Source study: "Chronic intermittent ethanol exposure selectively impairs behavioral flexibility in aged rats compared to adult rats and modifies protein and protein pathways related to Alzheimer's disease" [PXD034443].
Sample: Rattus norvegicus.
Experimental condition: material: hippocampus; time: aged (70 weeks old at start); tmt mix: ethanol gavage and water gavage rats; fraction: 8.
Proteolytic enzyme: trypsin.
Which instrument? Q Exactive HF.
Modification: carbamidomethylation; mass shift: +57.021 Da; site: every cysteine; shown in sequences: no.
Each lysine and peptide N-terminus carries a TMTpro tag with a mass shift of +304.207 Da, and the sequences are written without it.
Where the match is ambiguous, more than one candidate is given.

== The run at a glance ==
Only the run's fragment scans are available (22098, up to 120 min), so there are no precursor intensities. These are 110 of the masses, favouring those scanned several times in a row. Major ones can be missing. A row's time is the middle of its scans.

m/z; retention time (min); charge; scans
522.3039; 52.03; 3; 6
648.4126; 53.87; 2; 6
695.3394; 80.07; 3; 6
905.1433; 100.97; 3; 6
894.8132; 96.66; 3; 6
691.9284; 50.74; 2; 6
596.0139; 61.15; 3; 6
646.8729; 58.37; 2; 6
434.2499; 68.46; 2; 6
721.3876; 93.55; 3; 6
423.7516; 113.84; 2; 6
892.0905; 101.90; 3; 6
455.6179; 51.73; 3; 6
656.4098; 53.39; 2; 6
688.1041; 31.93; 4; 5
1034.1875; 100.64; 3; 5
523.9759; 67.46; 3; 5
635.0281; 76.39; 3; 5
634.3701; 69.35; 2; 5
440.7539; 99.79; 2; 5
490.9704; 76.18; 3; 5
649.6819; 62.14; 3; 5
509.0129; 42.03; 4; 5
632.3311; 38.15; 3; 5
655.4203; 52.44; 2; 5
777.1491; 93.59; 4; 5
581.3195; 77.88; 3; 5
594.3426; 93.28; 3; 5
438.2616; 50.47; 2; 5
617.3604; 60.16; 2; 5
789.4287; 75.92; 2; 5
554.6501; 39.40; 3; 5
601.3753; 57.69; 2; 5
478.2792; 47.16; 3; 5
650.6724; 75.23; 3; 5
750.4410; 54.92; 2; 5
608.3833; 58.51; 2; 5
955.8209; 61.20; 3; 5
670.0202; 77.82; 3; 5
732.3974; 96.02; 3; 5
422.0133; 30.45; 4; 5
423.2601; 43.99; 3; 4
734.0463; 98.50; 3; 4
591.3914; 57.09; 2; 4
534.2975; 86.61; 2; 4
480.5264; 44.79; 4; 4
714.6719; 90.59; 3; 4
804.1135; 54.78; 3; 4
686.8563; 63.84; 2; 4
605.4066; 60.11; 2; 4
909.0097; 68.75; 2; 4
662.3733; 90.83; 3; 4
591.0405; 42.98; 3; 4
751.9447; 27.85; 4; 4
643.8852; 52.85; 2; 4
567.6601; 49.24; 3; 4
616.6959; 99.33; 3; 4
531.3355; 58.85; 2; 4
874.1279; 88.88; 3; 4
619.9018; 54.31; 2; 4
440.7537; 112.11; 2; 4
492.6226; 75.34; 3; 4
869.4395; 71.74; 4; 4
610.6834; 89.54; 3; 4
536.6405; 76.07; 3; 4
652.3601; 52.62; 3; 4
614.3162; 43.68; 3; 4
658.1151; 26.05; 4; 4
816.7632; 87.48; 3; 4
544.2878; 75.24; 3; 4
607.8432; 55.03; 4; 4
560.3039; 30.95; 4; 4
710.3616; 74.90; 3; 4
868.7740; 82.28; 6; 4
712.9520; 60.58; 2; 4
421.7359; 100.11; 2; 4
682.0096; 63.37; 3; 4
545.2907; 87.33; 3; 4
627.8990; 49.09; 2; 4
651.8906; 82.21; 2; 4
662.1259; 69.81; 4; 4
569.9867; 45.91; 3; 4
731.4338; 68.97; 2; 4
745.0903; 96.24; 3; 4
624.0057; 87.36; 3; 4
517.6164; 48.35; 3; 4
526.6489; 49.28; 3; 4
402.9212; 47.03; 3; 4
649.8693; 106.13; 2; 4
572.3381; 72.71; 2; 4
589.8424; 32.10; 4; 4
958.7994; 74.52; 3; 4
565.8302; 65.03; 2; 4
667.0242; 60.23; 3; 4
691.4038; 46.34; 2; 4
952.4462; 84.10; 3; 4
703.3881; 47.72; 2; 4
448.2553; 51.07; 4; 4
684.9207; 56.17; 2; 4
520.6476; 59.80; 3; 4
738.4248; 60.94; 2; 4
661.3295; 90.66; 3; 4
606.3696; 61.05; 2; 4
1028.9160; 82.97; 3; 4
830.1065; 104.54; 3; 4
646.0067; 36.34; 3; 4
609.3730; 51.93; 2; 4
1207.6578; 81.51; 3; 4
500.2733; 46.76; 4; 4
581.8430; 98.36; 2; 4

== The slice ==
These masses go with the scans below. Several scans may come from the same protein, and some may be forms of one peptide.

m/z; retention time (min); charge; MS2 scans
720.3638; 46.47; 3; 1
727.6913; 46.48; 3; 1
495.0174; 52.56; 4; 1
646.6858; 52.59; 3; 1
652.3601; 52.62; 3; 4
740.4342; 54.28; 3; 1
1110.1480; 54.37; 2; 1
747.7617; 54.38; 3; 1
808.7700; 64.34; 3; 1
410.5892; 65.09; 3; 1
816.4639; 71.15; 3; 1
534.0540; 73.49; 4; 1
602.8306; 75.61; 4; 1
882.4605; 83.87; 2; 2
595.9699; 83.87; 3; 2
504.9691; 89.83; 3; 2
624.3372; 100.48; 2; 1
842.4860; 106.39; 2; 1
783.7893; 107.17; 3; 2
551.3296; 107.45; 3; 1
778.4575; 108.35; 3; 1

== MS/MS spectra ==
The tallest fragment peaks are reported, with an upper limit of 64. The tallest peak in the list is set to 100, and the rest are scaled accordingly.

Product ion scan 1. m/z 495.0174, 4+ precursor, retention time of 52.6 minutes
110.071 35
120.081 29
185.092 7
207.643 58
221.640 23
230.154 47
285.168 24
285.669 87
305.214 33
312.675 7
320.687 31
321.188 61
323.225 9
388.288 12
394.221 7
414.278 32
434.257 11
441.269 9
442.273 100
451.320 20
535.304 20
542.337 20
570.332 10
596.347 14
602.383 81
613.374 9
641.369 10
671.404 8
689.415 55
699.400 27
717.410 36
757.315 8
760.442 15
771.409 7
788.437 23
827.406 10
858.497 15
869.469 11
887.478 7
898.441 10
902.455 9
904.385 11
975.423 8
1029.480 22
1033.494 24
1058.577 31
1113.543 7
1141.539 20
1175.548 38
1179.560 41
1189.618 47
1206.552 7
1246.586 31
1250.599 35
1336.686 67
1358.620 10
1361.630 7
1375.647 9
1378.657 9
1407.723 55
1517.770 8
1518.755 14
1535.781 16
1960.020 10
Labelled peaks: 451.320 -> y1 +K | 1058.577 -> y7 | 1189.618 -> y8 +M | 1336.686 -> y9 +F | 1407.723 -> y10 +A | 1535.781 -> y11 +Q | 442.273 -> b1 +H | 221.640 -> b1++ | 570.332 -> b2 +Q | 285.669 -> b2++ | 641.369 -> b3 +A | 321.188 -> b3++ | 788.437 -> b4 +F | 1141.539 -> b7 +MAE[+21.9819] | 1517.770 -> y11-H2O | 1518.755 -> y11-NH3 | 312.675 -> b3-NH3++ | 771.409 -> b4-NH3 | 902.455 -> b5-NH3 | 414.278 -> a1 | 542.337 -> a2 | 613.374 -> a3 | 760.442 -> a4 | 1113.543 -> a7 | 110.071 -> imm. H | 120.081 -> imm. F | 305.214 -> whole tag
Likeliest peptide: HQAFMAELASNK with a sodium ion in place of a proton (+21.982 Da); the site is not settled
Certainty: 90%
Protein: Spectrin beta chain (Sptbn1, A6JQC5)

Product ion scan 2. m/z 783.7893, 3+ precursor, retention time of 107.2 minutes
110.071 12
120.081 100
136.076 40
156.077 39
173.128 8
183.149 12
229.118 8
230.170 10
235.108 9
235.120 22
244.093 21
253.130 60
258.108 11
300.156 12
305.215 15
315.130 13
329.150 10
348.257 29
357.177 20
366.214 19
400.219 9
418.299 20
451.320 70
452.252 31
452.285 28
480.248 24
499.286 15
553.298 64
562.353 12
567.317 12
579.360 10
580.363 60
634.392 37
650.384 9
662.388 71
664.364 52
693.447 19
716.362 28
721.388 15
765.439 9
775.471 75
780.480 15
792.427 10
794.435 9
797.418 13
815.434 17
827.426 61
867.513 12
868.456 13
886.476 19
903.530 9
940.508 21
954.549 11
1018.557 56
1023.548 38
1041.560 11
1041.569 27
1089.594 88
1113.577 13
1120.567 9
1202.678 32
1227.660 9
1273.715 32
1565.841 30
Labelled peaks: 156.077 -> y1 +H | 253.130 -> y2 +P | 366.214 -> y3 +I | 452.252 -> b1 +M[+15.9949] | 662.388 -> b3 +PI | 775.471 -> b4 +I | 903.530 -> b5 +Q | 1018.557 -> b6 +D | 1089.594 -> b7 +A | 1202.678 -> b8 +L | 1273.715 -> b9 +A | 235.120 -> y2-H2O | 634.392 -> a3 | 300.156 -> int DAL | 315.130 -> int QDA | 357.177 -> int IQD | 400.219 -> int LTNA | 452.285 -> int PIIQ | 567.317 -> int PIIQD | 110.071 -> imm. H | 305.215 -> whole tag
Likeliest peptide: M[+15.9949]PIIQDALAVLTNAVIIPH
Certainty: 99%
Protein: Catenin delta 2 (Ctnnd2, F1M787)

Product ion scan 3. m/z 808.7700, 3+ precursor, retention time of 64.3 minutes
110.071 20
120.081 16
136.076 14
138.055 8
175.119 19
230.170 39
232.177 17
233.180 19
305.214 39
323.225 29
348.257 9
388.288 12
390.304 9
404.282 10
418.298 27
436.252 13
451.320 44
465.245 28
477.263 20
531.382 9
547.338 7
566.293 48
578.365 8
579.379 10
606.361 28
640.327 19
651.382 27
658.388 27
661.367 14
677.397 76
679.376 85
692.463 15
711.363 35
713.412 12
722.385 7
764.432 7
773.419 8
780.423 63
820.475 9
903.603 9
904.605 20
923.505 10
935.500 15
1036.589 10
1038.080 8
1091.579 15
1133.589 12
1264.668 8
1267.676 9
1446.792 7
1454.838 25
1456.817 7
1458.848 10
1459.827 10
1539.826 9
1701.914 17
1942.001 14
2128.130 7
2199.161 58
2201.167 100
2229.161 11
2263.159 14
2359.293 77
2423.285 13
Labelled peaks: 175.119 -> y1 +R | 722.385 -> y6 | 418.298 -> b1 +I | 531.382 -> b2 +L | 820.475 -> b5 +SSD | 935.500 -> b6 +D | 658.388 -> y6-CH4SO | 773.419 -> y7-CH4SO | 390.304 -> a1 | 136.076 -> imm. Y | 305.214 -> whole tag
Likeliest peptide: ILSSDDYGKDLTSVM[+15.9949]R
Certainty: 90%
Protein: Spectrin beta chain (Sptbn1, A6JQC5)

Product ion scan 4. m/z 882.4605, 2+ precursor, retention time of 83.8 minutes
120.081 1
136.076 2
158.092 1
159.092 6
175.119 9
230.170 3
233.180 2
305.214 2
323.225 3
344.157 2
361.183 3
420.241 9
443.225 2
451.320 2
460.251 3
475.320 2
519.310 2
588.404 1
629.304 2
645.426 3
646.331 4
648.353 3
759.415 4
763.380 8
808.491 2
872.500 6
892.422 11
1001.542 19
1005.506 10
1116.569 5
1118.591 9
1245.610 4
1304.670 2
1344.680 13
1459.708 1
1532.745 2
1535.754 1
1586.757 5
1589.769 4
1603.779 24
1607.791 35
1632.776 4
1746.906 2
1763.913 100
Labelled peaks: 175.119 -> y1 +R | 361.183 -> y3 +GE | 460.251 -> y4 +V | 646.331 -> y5 +W | 759.415 -> y6 +L | 872.500 -> y7 +I | 1001.542 -> y8 +E | 1116.569 -> y9 +D | 1245.610 -> y10 +E | 1344.680 -> y11 +V | 420.241 -> b1 +D | 519.310 -> b2 +V | 648.353 -> b3 +E | 763.380 -> b4 +D | 892.422 -> b5 +E | 1005.506 -> b6 +I | 1118.591 -> b7 +L | 1304.670 -> b8 +W | 158.092 -> y1-NH3 | 344.157 -> y3-NH3 | 443.225 -> y4-NH3 | 629.304 -> y5-NH3 | 1763.913 -> parent | 159.092 -> imm. W | 305.214 -> whole tag
Likeliest peptide: DVEDEILWVGER
Certainty: 99%
Protein: Spectrin beta chain (Sptbn1, A6JQC5)

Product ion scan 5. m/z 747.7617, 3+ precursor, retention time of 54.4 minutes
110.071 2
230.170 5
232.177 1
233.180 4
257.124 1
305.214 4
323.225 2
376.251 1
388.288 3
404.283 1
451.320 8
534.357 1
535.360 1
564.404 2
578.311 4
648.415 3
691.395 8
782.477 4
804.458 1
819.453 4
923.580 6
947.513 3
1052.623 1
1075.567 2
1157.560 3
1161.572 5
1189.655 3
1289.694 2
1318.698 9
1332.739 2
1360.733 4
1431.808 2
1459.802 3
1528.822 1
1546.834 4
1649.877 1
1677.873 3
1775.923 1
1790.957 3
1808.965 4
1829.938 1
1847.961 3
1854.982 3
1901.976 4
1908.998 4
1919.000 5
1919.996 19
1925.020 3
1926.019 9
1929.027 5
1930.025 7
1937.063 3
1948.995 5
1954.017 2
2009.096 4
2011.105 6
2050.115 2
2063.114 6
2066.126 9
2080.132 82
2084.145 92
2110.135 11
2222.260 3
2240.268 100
Labelled peaks: none made
Likeliest peptide: no peptide assigned

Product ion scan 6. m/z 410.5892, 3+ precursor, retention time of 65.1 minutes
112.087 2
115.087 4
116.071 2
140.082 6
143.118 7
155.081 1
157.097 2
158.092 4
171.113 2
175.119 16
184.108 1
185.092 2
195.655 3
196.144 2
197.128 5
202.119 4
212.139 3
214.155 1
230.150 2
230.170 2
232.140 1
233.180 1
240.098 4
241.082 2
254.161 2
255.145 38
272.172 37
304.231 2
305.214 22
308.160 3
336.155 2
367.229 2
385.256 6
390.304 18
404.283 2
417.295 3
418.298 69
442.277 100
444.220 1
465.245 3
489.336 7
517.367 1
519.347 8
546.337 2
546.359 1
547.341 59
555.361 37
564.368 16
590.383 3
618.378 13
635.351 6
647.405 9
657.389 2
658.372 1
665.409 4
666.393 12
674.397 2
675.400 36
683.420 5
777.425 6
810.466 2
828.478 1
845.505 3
Labelled peaks: 175.119 -> y1 +R | 272.172 -> y2 +P | 385.256 -> y3 +I | 442.277 -> y4 +G | 555.361 -> y5 +L | 683.420 -> y6 +Q | 418.298 -> b1 +L | 547.341 -> b2 +E | 675.400 -> b3 +Q | 845.505 -> b5 +LG | 158.092 -> y1-NH3 | 254.161 -> y2-H2O | 255.145 -> y2-NH3 | 666.393 -> y6-NH3 | 657.389 -> b3-H2O | 658.372 -> b3-NH3 | 828.478 -> b5-NH3 | 390.304 -> a1 | 519.347 -> a2 | 647.405 -> a3 | 143.118 -> int LG-CO | 171.113 -> int LG | 112.087 -> imm. R-NH3 | 305.214 -> whole tag
Likeliest peptide: LEQLGIPR
Certainty: 99%
Protein: Rho GTPase activating protein 1 (Arhgap1, A0A0G2JYR5)

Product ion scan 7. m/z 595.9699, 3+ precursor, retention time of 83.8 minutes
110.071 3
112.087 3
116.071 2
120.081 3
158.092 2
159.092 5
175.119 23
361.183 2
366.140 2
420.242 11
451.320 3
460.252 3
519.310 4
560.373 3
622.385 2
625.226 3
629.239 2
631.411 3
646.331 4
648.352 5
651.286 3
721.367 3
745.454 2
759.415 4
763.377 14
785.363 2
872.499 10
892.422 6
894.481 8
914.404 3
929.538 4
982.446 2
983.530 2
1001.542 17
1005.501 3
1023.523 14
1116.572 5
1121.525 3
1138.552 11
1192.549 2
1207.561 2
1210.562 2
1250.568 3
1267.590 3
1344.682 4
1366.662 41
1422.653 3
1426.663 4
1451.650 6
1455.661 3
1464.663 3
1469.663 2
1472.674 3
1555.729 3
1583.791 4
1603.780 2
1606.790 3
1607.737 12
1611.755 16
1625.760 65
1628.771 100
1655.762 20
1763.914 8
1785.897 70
Against scan 4, the neutral mass is about 21.98 Da heavier. Shared peaks include scan 4's b3, b4, y1, y3, y4, y5, y6 and y7. Moved by the same mass: scan 4's b5 to 914.404, y8 to 1023.523, y9 to 1138.552, y10 to 1267.590, y11 to 1366.662.
Labelled peaks: 175.119 -> y1 +R | 361.183 -> y3 +GE | 460.252 -> y4 +V | 646.331 -> y5 +W | 759.415 -> y6 +L | 872.499 -> y7 +I | 1023.523 -> y8 +E[+21.9819] | 1138.552 -> y9 +D | 1267.590 -> y10 +E | 1366.662 -> y11 +V | 420.242 -> b1 +D | 519.310 -> b2 +V | 648.352 -> b3 +E | 763.377 -> b4 +D | 914.404 -> b5 +E[+21.9819] | 158.092 -> y1-NH3 | 1121.525 -> y9-NH3 | 1250.568 -> y10-NH3 | 1785.897 -> parent | 112.087 -> imm. R-NH3 | 159.092 -> imm. W
Likeliest peptide: DVEDEILWVGER plus a sodium ion in place of a proton (+21.982 Da), site not determined
Certainty: 90%
Protein: Spectrin beta chain (Sptbn1, A6JQC5)

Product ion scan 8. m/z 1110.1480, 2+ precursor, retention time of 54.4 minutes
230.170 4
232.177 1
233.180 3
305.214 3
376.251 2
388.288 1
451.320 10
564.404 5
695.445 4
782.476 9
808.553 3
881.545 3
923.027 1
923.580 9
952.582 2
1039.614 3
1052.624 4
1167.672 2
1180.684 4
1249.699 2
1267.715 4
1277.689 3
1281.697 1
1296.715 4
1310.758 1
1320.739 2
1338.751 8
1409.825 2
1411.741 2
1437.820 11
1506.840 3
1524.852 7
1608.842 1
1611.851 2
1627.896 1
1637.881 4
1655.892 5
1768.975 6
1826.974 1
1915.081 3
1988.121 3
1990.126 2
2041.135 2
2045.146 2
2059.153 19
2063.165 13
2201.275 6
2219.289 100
Labelled peaks: 451.320 -> y1 +K | 564.404 -> y2 +L | 695.445 -> y3 +M | 782.476 -> y4 +S | 881.545 -> y5 +V | 952.582 -> y6 +A | 1039.614 -> y7 +S | 1167.672 -> y8 +Q | 1296.715 -> y9 +E | 1411.741 -> y10 +D | 376.251 -> b1 +A | 808.553 -> b2 +K | 923.580 -> b3 +D | 1052.624 -> b4 +E | 1180.684 -> b5 +Q | 1267.715 -> b6 +S | 1338.751 -> b7 +A | 1437.820 -> b8 +V | 1524.852 -> b9 +S | 1655.892 -> b10 +M | 1768.975 -> b11 +L | 1249.699 -> b6-H2O | 1320.739 -> b7-H2O | 1506.840 -> b9-H2O | 1637.881 -> b10-H2O | 1310.758 -> a7 | 1409.825 -> a8 | 1627.896 -> a10 | 2219.289 -> parent | 305.214 -> whole tag
Likeliest peptide: AKDEQSAVSMLK
Certainty: 99%
Protein: Spectrin beta chain (Sptbn1, A6JQC5)

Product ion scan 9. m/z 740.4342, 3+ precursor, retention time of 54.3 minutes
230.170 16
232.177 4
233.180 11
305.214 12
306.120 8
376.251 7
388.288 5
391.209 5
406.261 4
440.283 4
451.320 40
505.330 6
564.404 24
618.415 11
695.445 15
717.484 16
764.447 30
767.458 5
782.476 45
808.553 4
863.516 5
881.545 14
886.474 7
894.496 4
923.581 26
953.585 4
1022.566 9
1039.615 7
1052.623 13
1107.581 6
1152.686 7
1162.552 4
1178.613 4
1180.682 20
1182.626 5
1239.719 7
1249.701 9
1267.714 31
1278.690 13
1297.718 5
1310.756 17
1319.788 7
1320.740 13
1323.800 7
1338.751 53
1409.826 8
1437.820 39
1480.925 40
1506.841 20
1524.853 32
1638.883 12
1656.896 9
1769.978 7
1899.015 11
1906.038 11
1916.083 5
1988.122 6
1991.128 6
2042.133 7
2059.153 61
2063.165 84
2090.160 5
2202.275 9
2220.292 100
The same neutral mass as scan 8, at another charge and at about the same time. Recurring here: that scan's b8, b9, y1, y2, y3, y4, y5 and y7.
Labelled peaks: 451.320 -> y1 +K | 564.404 -> y2 +L | 695.445 -> y3 +M | 782.476 -> y4 +S | 881.545 -> y5 +V | 1039.615 -> y7 +SA | 376.251 -> b1 +A | 808.553 -> b2 +K | 923.581 -> b3 +D | 1052.623 -> b4 +E | 1180.682 -> b5 +Q | 1267.714 -> b6 +S | 1338.751 -> b7 +A | 1437.820 -> b8 +V | 1524.853 -> b9 +S | 1249.701 -> b6-H2O | 1320.740 -> b7-H2O | 1506.841 -> b9-H2O | 1152.686 -> a5 | 1239.719 -> a6 | 1310.756 -> a7 | 1409.826 -> a8 | 305.214 -> whole tag
Likeliest peptide: AKDEQSAVSMLK
Certainty: 99%
Protein: Spectrin beta chain (Sptbn1, A6JQC5)

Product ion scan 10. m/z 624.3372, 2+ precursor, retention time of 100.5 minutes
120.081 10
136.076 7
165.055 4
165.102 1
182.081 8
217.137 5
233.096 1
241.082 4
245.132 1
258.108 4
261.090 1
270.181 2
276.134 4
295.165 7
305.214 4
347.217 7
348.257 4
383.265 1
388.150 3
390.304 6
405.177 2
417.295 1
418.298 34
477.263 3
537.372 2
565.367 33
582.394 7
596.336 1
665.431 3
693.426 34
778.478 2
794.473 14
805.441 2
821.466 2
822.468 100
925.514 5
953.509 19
Labelled peaks: 182.081 -> y1 +Y | 295.165 -> y2 +L | 418.298 -> b1 +I | 565.367 -> b2 +F | 693.426 -> b3 +Q | 822.468 -> b4 +E | 953.509 -> b5 +M | 805.441 -> b4-NH3 | 390.304 -> a1 | 537.372 -> a2 | 665.431 -> a3 | 794.473 -> a4 | 925.514 -> a5 | 217.137 -> int ML-CO | 233.096 -> int EM-CO | 245.132 -> int ML | 258.108 -> int QE | 261.090 -> int EM | 276.134 -> int FQ | 405.177 -> int FQE | 120.081 -> imm. F | 136.076 -> imm. Y | 305.214 -> whole tag
Likeliest peptide: IFQEMLY
Certainty: 99%
Protein: Spectrin beta chain (Sptbn1, A6JQC5)

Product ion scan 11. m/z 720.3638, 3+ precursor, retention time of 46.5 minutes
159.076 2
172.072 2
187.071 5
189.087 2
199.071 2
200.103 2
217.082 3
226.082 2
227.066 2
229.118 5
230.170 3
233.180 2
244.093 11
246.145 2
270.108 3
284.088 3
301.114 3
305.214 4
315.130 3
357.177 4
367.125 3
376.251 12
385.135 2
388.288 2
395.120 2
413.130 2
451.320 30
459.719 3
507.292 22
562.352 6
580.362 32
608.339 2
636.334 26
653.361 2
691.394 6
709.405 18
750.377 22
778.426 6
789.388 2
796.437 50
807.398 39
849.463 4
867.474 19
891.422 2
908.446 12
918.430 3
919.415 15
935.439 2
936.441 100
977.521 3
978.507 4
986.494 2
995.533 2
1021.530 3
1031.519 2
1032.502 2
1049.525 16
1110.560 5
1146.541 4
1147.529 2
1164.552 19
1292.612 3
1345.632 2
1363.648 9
Labelled peaks: 451.320 -> y1 +K | 580.362 -> y2 +E | 709.405 -> y3 +E | 796.437 -> y4 +S | 867.474 -> y5 +A | 995.533 -> y6 +Q | 1110.560 -> y7 +D | 376.251 -> b1 +A | 507.292 -> b2 +M | 636.334 -> b3 +E | 750.377 -> b4 +N | 807.398 -> b5 +G | 936.441 -> b6 +E | 1049.525 -> b7 +I | 1164.552 -> b8 +D | 1292.612 -> b9 +Q | 1363.648 -> b10 +A | 562.352 -> y2-H2O | 691.394 -> y3-H2O | 778.426 -> y4-H2O | 849.463 -> y5-H2O | 977.521 -> y6-H2O | 978.507 -> y6-NH3 | 789.388 -> b5-H2O | 918.430 -> b6-H2O | 919.415 -> b6-NH3 | 1031.519 -> b7-H2O | 1032.502 -> b7-NH3 | 1146.541 -> b8-H2O | 1147.529 -> b8-NH3 | 1345.632 -> b10-H2O | 608.339 -> a3 | 908.446 -> a6 | 1021.530 -> a7 | 159.076 -> int AS | 172.072 -> int NG | 187.071 -> int GE | 189.087 -> int SE-CO | 199.071 -> int SE-H2O | 200.103 -> int QA | 217.082 -> int SE | 226.082 -> int EN-H2O | 229.118 -> int ID | 244.093 -> int EN | 301.114 -> int ENG | 315.130 -> int DQA | 357.177 -> int IDQ | 305.214 -> whole tag
Likeliest peptide: AMENGEIDQASEEK
Certainty: 99%
Protein: Oxysterol-binding protein-related protein 1 (Osbpl1a, Q8K4M9)

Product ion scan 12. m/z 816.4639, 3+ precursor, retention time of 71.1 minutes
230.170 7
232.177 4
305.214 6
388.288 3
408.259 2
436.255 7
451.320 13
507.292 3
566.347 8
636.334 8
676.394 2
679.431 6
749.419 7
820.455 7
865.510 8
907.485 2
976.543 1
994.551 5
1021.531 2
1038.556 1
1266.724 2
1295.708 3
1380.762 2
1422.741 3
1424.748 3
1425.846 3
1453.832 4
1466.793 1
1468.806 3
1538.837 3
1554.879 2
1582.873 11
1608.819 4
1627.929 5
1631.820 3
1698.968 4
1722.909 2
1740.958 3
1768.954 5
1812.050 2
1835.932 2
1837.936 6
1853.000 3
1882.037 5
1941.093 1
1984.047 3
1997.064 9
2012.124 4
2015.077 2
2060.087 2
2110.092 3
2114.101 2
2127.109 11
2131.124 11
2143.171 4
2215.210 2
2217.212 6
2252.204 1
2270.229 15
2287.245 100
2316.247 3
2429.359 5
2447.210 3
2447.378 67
Labelled peaks: 451.320 -> y1 +K | 566.347 -> y2 +D | 679.431 -> y3 +L | 865.510 -> y4 +W | 994.551 -> y5 +E | 1627.929 -> y8 +SNK | 1698.968 -> y9 +A | 1812.050 -> y10 +L | 1941.093 -> y11 +E | 2012.124 -> y12 +A | 436.255 -> b1 +M | 507.292 -> b2 +A | 636.334 -> b3 +E | 749.419 -> b4 +L | 820.455 -> b5 +A | 907.485 -> b6 +S | 1021.531 -> b7 +N | 1453.832 -> b8 +K | 1582.873 -> b9 +E | 1768.954 -> b10 +W | 1882.037 -> b11 +L | 1997.064 -> b12 +D | 976.543 -> y5-H2O | 408.259 -> a1 | 1425.846 -> a8 | 1554.879 -> a9 | 1740.958 -> a10 | 2447.378 -> parent | 676.394 -> int NKE | 305.214 -> whole tag
Likeliest peptide: MAELASNKEWLDK
Certainty: 99%
Protein: Spectrin beta chain (Sptbn1, A6JQC5)

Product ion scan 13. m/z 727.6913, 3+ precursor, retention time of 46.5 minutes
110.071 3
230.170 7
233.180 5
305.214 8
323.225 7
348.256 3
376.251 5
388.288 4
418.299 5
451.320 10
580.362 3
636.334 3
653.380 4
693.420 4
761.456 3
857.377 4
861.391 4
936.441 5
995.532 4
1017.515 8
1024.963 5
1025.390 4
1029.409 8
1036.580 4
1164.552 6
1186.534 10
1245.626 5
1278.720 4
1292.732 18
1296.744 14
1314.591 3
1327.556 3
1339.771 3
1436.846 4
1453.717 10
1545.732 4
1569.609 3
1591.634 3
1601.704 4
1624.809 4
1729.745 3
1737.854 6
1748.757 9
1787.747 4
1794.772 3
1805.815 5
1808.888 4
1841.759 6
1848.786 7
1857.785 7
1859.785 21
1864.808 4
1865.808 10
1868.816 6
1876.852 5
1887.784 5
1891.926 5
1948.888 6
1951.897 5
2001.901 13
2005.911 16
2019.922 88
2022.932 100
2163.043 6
Labelled peaks: 451.320 -> y1 +K | 580.362 -> y2 +E | 995.532 -> y6 | 1245.626 -> y8 +ID[+21.9819] | 1545.732 -> y11 +NGE | 1805.815 -> y13 +ME | 376.251 -> b1 +A | 636.334 -> b3 +ME | 936.441 -> b6 +NGE | 1186.534 -> b8 +ID[+21.9819] | 1314.591 -> b9 +Q | 1601.704 -> b12 +ASE | 348.256 -> a1 | 305.214 -> whole tag
Likeliest peptide: AMENGEIDQASEEK, carrying a sodium ion in place of a proton (+21.982 Da) at an undetermined site
Certainty: 40%
Protein: Oxysterol-binding protein-related protein 1 (Osbpl1a, Q8K4M9), if the peptide is right

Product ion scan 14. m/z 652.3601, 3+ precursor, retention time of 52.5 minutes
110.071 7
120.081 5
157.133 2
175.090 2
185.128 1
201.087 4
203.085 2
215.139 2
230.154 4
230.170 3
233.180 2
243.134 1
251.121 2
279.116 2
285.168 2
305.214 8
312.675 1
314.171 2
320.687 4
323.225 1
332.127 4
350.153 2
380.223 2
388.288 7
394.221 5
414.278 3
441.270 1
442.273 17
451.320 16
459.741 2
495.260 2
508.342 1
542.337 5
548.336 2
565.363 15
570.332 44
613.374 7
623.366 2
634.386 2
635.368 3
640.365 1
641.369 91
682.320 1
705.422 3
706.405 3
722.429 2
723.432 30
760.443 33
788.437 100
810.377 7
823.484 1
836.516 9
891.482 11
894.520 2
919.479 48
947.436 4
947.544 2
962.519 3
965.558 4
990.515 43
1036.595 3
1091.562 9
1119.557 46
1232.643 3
Compared with scan 1, the neutral mass is about 21.98 Da lighter. Recurring here: scan 1's b1, b2, b3, b4 and y1. Shifted by that mass: scan 1's b7 to 1119.557, y7 to 1036.595.
Labelled peaks: 451.320 -> y1 +K | 565.363 -> y2 +N | 723.432 -> y4 +AS | 836.516 -> y5 +L | 965.558 -> y6 +E | 1036.595 -> y7 +A | 442.273 -> b1 +H | 570.332 -> b2 +Q | 641.369 -> b3 +A | 788.437 -> b4 +F | 919.479 -> b5 +M | 990.515 -> b6 +A | 1119.557 -> b7 +E | 1232.643 -> b8 +L | 548.336 -> y2-NH3 | 634.386 -> y3-H2O | 635.368 -> y3-NH3 | 705.422 -> y4-H2O | 706.405 -> y4-NH3 | 947.544 -> y6-H2O | 312.675 -> b3-NH3++ | 414.278 -> a1 | 542.337 -> a2 | 613.374 -> a3 | 760.443 -> a4 | 891.482 -> a5 | 962.519 -> a6 | 1091.562 -> a7 | 157.133 -> int LA-CO | 175.090 -> int MA-CO | 185.128 -> int LA | 201.087 -> int AE | 203.085 -> int MA | 215.139 -> int EL-CO | 243.134 -> int EL | 251.121 -> int FM-CO | 279.116 -> int FM | 314.171 -> int AEL | 332.127 -> int MAE | 350.153 -> int AFM | 110.071 -> imm. H | 120.081 -> imm. F | 305.214 -> whole tag
Likeliest peptide: HQAFMAELASNK
Certainty: 99%
Protein: Spectrin beta chain (Sptbn1, A6JQC5)

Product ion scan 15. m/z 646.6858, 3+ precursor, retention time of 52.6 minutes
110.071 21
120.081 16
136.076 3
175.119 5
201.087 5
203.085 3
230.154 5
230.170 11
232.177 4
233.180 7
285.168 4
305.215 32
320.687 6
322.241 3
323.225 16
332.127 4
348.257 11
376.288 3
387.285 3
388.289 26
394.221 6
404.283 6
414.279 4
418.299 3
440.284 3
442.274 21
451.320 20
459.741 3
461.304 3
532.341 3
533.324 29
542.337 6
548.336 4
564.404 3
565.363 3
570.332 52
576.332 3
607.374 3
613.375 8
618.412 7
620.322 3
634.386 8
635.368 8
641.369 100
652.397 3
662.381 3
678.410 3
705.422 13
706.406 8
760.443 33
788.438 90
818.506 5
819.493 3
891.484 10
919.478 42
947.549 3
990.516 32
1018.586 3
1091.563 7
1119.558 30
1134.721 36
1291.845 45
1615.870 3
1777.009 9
Labelled peaks: none made
Likeliest peptide: none found

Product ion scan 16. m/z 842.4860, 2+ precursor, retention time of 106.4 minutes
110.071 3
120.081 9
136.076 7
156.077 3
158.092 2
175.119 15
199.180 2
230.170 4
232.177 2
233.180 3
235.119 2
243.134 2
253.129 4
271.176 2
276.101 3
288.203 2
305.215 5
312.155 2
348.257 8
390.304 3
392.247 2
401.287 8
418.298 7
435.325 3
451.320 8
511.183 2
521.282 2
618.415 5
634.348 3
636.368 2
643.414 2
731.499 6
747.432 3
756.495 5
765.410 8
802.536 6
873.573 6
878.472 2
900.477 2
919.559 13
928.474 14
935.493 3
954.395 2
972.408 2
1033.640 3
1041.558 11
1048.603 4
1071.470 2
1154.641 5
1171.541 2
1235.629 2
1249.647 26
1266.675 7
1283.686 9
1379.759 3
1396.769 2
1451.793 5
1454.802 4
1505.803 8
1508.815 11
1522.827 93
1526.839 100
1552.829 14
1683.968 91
Labelled peaks: 175.119 -> y1 +R | 288.203 -> y2 +L | 401.287 -> y3 +L | 643.414 -> y5 +LE | 756.495 -> y6 +L | 919.559 -> y7 +Y | 1048.603 -> y8 +E | 1266.675 -> y9 +W[+31.9898] | 418.298 -> b1 +L | 636.368 -> b2 +W[+31.9898] | 765.410 -> b3 +E | 928.474 -> b4 +Y | 1041.558 -> b5 +L | 1154.641 -> b6 +L | 1283.686 -> b7 +E | 1396.769 -> b8 +L | 158.092 -> y1-NH3 | 271.176 -> y2-NH3 | 1249.647 -> y9-NH3 | 390.304 -> a1 | 900.477 -> a4 | 1683.968 -> parent | 511.183 -> int W[+31.9898]EY | 136.076 -> imm. Y | 305.215 -> whole tag
Likeliest peptide: LW[+31.9898]EYLLELLR
Certainty: 90%
Protein: Spectrin beta chain (Sptbn1, A6JQC5)

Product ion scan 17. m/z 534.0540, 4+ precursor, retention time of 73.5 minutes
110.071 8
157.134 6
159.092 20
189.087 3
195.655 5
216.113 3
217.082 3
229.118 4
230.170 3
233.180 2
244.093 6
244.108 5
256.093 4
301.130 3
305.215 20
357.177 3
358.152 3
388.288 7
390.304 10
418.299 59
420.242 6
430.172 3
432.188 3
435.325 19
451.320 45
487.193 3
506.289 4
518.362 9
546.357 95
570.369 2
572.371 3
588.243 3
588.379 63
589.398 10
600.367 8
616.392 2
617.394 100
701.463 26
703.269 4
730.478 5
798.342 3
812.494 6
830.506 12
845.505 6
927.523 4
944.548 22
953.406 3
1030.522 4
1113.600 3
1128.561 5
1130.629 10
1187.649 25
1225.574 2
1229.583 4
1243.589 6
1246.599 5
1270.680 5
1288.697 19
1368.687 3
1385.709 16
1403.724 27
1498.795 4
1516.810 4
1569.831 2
Labelled peaks: 451.320 -> y1 +K | 588.379 -> y2 +H | 701.463 -> y3 +L | 830.506 -> y4 +E | 944.548 -> y5 +N | 1130.629 -> y6 +W | 1187.649 -> y7 +G | 1288.697 -> y8 +T | 1403.724 -> y9 +D | 1516.810 -> y10 +L | 418.299 -> b1 +L | 546.357 -> b2 +Q | 617.394 -> b3 +A | 730.478 -> b4 +L | 845.505 -> b5 +D | 570.369 -> y2-H2O | 812.494 -> y4-H2O | 927.523 -> y5-NH3 | 1113.600 -> y6-NH3 | 1270.680 -> y8-H2O | 1385.709 -> y9-H2O | 1498.795 -> y10-H2O | 1569.831 -> y11-H2O | 600.367 -> b3-NH3 | 390.304 -> a1 | 518.362 -> a2 | 589.398 -> a3 | 189.087 -> int DT-CO | 216.113 -> int GW-CO | 217.082 -> int DT | 229.118 -> int LD | 244.093 -> int NE | 244.108 -> int GW | 301.130 -> int WN | 357.177 -> int NEL | 358.152 -> int GWN | 430.172 -> int WNE | 487.193 -> int GWNE | 110.071 -> imm. H | 159.092 -> imm. W | 305.215 -> whole tag
Likeliest peptide: LQALDTGWNELHK
Certainty: 99%
Protein: Spectrin beta chain (Sptbn1, A6JQC5)

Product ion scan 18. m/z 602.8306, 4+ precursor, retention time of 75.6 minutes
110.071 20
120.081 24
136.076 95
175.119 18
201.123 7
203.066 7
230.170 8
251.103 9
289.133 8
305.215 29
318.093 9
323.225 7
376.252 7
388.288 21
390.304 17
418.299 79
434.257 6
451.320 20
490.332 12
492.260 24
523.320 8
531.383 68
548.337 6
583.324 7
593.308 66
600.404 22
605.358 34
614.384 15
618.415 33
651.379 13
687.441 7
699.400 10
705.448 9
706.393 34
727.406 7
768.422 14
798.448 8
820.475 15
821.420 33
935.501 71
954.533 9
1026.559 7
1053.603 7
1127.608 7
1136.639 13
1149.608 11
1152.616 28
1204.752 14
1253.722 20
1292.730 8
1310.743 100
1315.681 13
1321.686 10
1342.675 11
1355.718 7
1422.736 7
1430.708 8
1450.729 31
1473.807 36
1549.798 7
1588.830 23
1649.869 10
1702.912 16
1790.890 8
Compared with scan 3, this peptide measures about 15.99 Da lighter. The peaks in common include that scan's b1, b2, b5, b6 and y1. Shifted by that mass: scan 3's y6 to 706.393.
Labelled peaks: 175.119 -> y1 +R | 492.260 -> y4 +SVM | 593.308 -> y5 +T | 706.393 -> y6 +L | 821.420 -> y7 +D | 1253.722 -> y8 +K | 1310.743 -> y9 +G | 1473.807 -> y10 +Y | 1588.830 -> y11 +D | 1790.890 -> y13 +SD | 418.299 -> b1 +I | 531.383 -> b2 +L | 618.415 -> b3 +S | 705.448 -> b4 +S | 820.475 -> b5 +D | 935.501 -> b6 +D | 1702.912 -> b10 | 289.133 -> y2-NH3 | 1292.730 -> y9-H2O | 600.404 -> b3-H2O | 687.441 -> b4-H2O | 390.304 -> a1 | 201.123 -> int LS | 203.066 -> int SD | 318.093 -> int SDD | 490.332 -> int GK | 548.337 -> int KD | 605.358 -> int GKD | 768.422 -> int DYGK | 136.076 -> imm. Y | 305.215 -> whole tag
Likeliest peptide: ILSSDDYGKDLTSVMR
Certainty: 99%
Protein: Spectrin beta chain (Sptbn1, A6JQC5)

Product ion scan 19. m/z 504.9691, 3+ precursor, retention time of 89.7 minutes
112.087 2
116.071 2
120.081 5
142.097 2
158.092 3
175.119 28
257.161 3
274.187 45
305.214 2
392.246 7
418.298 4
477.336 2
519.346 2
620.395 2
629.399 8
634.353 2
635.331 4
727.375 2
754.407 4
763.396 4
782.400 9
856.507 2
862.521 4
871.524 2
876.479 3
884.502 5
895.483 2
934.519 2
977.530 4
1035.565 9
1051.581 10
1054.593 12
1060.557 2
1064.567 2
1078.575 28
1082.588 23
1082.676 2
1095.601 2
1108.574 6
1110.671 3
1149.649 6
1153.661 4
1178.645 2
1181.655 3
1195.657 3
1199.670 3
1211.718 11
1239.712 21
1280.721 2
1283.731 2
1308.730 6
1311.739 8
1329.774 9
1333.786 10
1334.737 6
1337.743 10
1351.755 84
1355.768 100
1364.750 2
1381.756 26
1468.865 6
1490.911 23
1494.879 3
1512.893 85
Labelled peaks: 175.119 -> y1 +R | 274.187 -> y2 +V | 629.399 -> y5 +LLE | 1095.601 -> y9 | 418.298 -> b1 +L | 519.346 -> b2 +T | 620.395 -> b3 +T | 884.502 -> b5 +LE[+21.9819] | 1110.671 -> b7 +LL | 1239.712 -> b8 +E | 158.092 -> y1-NH3 | 257.161 -> y2-NH3 | 763.396 -> y6-NH3 | 876.479 -> y7-NH3 | 977.530 -> y8-NH3 | 1078.575 -> y9-NH3 | 856.507 -> a5 | 1082.676 -> a7 | 1211.718 -> a8 | 1512.893 -> parent | 112.087 -> imm. R-NH3 | 305.214 -> whole tag
Likeliest peptide: LTTLELLEVR with a sodium ion in place of a proton (+21.982 Da); the site is not settled
Certainty: 90%
Protein: Spectrin beta chain (Sptbn1, A6JQC5)

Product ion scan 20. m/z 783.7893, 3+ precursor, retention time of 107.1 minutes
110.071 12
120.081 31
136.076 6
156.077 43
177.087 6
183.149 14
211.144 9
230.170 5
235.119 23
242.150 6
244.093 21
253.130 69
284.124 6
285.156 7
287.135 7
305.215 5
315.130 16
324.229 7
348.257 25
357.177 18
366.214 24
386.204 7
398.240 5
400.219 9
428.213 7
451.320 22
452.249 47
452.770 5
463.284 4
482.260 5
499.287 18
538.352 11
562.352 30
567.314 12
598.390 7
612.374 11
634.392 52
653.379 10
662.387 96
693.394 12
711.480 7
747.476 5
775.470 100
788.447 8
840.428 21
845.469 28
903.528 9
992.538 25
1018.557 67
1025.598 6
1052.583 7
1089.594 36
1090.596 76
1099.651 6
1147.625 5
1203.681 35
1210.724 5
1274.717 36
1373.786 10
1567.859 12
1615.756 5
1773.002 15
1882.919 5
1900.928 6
Same precursor as scan 2 and at about the same time. Shared peaks include that scan's b3, b4, b5, b6, b7, y1, y2 and y3.
Labelled peaks: 156.077 -> y1 +H | 253.130 -> y2 +P | 366.214 -> y3 +I | 452.249 -> b1 +M[+15.9949] | 662.387 -> b3 +PI | 775.470 -> b4 +I | 903.528 -> b5 +Q | 1018.557 -> b6 +D | 1089.594 -> b7 +A | 235.119 -> y2-H2O | 598.390 -> b3-CH4SO | 1025.598 -> b7-CH4SO | 634.392 -> a3 | 747.476 -> a4 | 183.149 -> int PI-CO | 211.144 -> int PI | 242.150 -> int IQ | 244.093 -> int QD | 285.156 -> int NAV | 287.135 -> int TNA | 315.130 -> int QDA | 324.229 -> int PII | 357.177 -> int IQD | 386.204 -> int TNAV | 398.240 -> int NAVI | 400.219 -> int LTNA | 428.213 -> int IQDA | 567.314 -> int PIIQD | 110.071 -> imm. H | 305.215 -> whole tag
Likeliest peptide: M[+15.9949]PIIQDALAVLTNAVIIPH
Certainty: 99%
Protein: Catenin delta 2 (Ctnnd2, F1M787)

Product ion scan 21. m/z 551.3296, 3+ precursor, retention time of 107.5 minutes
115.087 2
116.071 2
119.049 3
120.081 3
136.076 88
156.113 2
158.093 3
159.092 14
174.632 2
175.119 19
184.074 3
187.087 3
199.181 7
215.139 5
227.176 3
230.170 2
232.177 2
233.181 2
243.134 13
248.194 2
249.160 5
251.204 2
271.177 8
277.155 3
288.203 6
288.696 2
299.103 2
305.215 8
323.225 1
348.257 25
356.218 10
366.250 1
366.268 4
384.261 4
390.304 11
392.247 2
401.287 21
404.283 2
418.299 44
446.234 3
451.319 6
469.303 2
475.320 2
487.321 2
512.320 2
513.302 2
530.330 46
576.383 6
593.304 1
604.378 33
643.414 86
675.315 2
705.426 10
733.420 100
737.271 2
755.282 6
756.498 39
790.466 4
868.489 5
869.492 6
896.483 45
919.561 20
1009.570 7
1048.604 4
Against scan 16, this peptide measures about 31.99 Da lighter. Shared peaks include that scan's b1, y1, y2, y3, y5, y6, y7 and y8. Shifted by that mass: scan 16's b2 to 604.378, b3 to 733.420, b4 to 896.483, b5 to 1009.570.
Labelled peaks: 175.119 -> y1 +R | 288.203 -> y2 +L | 401.287 -> y3 +L | 530.330 -> y4 +E | 643.414 -> y5 +L | 756.498 -> y6 +L | 919.561 -> y7 +Y | 1048.604 -> y8 +E | 418.299 -> b1 +L | 604.378 -> b2 +W | 733.420 -> b3 +E | 896.483 -> b4 +Y | 1009.570 -> b5 +L | 158.093 -> y1-NH3 | 271.177 -> y2-NH3 | 384.261 -> y3-NH3 | 512.320 -> y4-H2O | 513.302 -> y4-NH3 | 390.304 -> a1 | 576.383 -> a2 | 705.426 -> a3 | 868.489 -> a4 | 199.181 -> int LL-CO | 215.139 -> int LE-CO | 227.176 -> int LL | 243.134 -> int LE | 249.160 -> int YL-CO | 277.155 -> int YL | 356.218 -> int LLE | 469.303 -> int LLEL | 136.076 -> imm. Y | 159.092 -> imm. W | 305.215 -> whole tag | 869.492 -> a4 isotope
Likeliest peptide: LWEYLLELLR
Certainty: 99%
Protein: Spectrin beta chain (Sptbn1, A6JQC5)

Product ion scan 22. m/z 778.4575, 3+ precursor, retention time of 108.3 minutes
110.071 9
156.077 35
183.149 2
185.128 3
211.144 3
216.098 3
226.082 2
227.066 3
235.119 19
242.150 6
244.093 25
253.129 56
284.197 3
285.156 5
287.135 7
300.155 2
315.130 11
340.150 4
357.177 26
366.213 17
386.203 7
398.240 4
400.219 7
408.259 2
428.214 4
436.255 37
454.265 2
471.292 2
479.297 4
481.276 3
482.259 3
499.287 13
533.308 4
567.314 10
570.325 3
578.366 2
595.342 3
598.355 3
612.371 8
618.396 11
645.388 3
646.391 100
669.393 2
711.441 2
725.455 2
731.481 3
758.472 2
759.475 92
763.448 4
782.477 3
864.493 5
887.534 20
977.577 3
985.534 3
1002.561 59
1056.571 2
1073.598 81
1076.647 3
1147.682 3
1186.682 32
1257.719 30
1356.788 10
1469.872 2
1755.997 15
Compared with scan 2, the neutral mass is about 16.00 Da lighter. Shared peaks include scan 2's y1, y2 and y3. Moved by the same mass: that scan's b1 to 436.255, b3 to 646.391, b4 to 759.475, b5 to 887.534, b6 to 1002.561.
Labelled peaks: 156.077 -> y1 +H | 253.129 -> y2 +P | 366.213 -> y3 +I | 479.297 -> y4 +I | 578.366 -> y5 +V | 763.448 -> y7 +NA | 864.493 -> y8 +T | 977.577 -> y9 +L | 1076.647 -> y10 +V | 1147.682 -> y11 +A | 436.255 -> b1 +M | 533.308 -> b2 +P | 646.391 -> b3 +I | 759.475 -> b4 +I | 887.534 -> b5 +Q | 1002.561 -> b6 +D | 1073.598 -> b7 +A | 1186.682 -> b8 +L | 1257.719 -> b9 +A | 1356.788 -> b10 +V | 1469.872 -> b11 +L | 1755.997 -> b14 +TNA | 235.119 -> y2-H2O | 985.534 -> b6-NH3 | 1056.571 -> b7-NH3 | 408.259 -> a1 | 618.396 -> a3 | 731.481 -> a4 | 183.149 -> int PI-CO | 185.128 -> int AL | 211.144 -> int PI | 216.098 -> int TN | 242.150 -> int IQ | 244.093 -> int QD | 284.197 -> int LAV | 285.156 -> int NAV | 287.135 -> int TNA | 300.155 -> int DAL | 315.130 -> int QDA | 357.177 -> int IQD | 386.203 -> int TNAV | 398.240 -> int NAVI | 400.219 -> int LTNA | 428.214 -> int IQDA | 567.314 -> int PIIQD | 110.071 -> imm. H
Likeliest peptide: MPIIQDALAVLTNAVIIPH
Certainty: 99%
Protein: Catenin delta 2 (Ctnnd2, F1M787)

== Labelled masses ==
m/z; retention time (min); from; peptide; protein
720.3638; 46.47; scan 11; AMENGEIDQASEEK; Osbpl1a
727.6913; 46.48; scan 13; AMENGEIDQASEEK plus a sodium ion in place of a proton (+21.982 Da), site not determined (only a guess); Osbpl1a, if the peptide is right
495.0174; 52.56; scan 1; HQAFMAELASNK, carrying a sodium ion in place of a proton (+21.982 Da) at an undetermined site; Sptbn1
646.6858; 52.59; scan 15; unknown; -
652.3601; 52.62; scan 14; HQAFMAELASNK; Sptbn1
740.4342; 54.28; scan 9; AKDEQSAVSMLK; Sptbn1
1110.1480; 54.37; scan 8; AKDEQSAVSMLK; Sptbn1
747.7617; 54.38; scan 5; unknown; -
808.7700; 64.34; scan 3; ILSSDDYGKDLTSVM[+15.9949]R; Sptbn1
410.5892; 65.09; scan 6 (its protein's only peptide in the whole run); LEQLGIPR; Arhgap1 (rests on one peptide)
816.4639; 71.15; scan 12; MAELASNKEWLDK; Sptbn1
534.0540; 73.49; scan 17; LQALDTGWNELHK; Sptbn1
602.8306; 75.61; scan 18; ILSSDDYGKDLTSVMR; Sptbn1
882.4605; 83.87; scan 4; DVEDEILWVGER; Sptbn1
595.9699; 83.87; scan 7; DVEDEILWVGER, carrying a sodium ion in place of a proton (+21.982 Da) at an undetermined site; Sptbn1
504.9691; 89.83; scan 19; LTTLELLEVR plus a sodium ion in place of a proton (+21.982 Da), site not determined; Sptbn1
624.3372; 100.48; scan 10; IFQEMLY; Sptbn1
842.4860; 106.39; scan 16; LW[+31.9898]EYLLELLR; Sptbn1
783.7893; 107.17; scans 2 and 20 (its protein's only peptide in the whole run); M[+15.9949]PIIQDALAVLTNAVIIPH; Ctnnd2 (rests on one peptide)
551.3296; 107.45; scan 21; LWEYLLELLR; Sptbn1
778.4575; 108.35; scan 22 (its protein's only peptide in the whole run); MPIIQDALAVLTNAVIIPH; Ctnnd2 (rests on one peptide)

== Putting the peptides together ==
- Scans 1, 3, 4, 7, 8, 9, 10, 12, 14, 16, 17, 18, 19 and 21: 9 peptides of Spectrin beta chain (Sptbn1, A6JQC5). These scans cover residues 509-518, 533-539, 660-675, 1144-1156, 1316-1332, 1493-1504, 1621-1632 and 2079-2088 of its 2363 residues.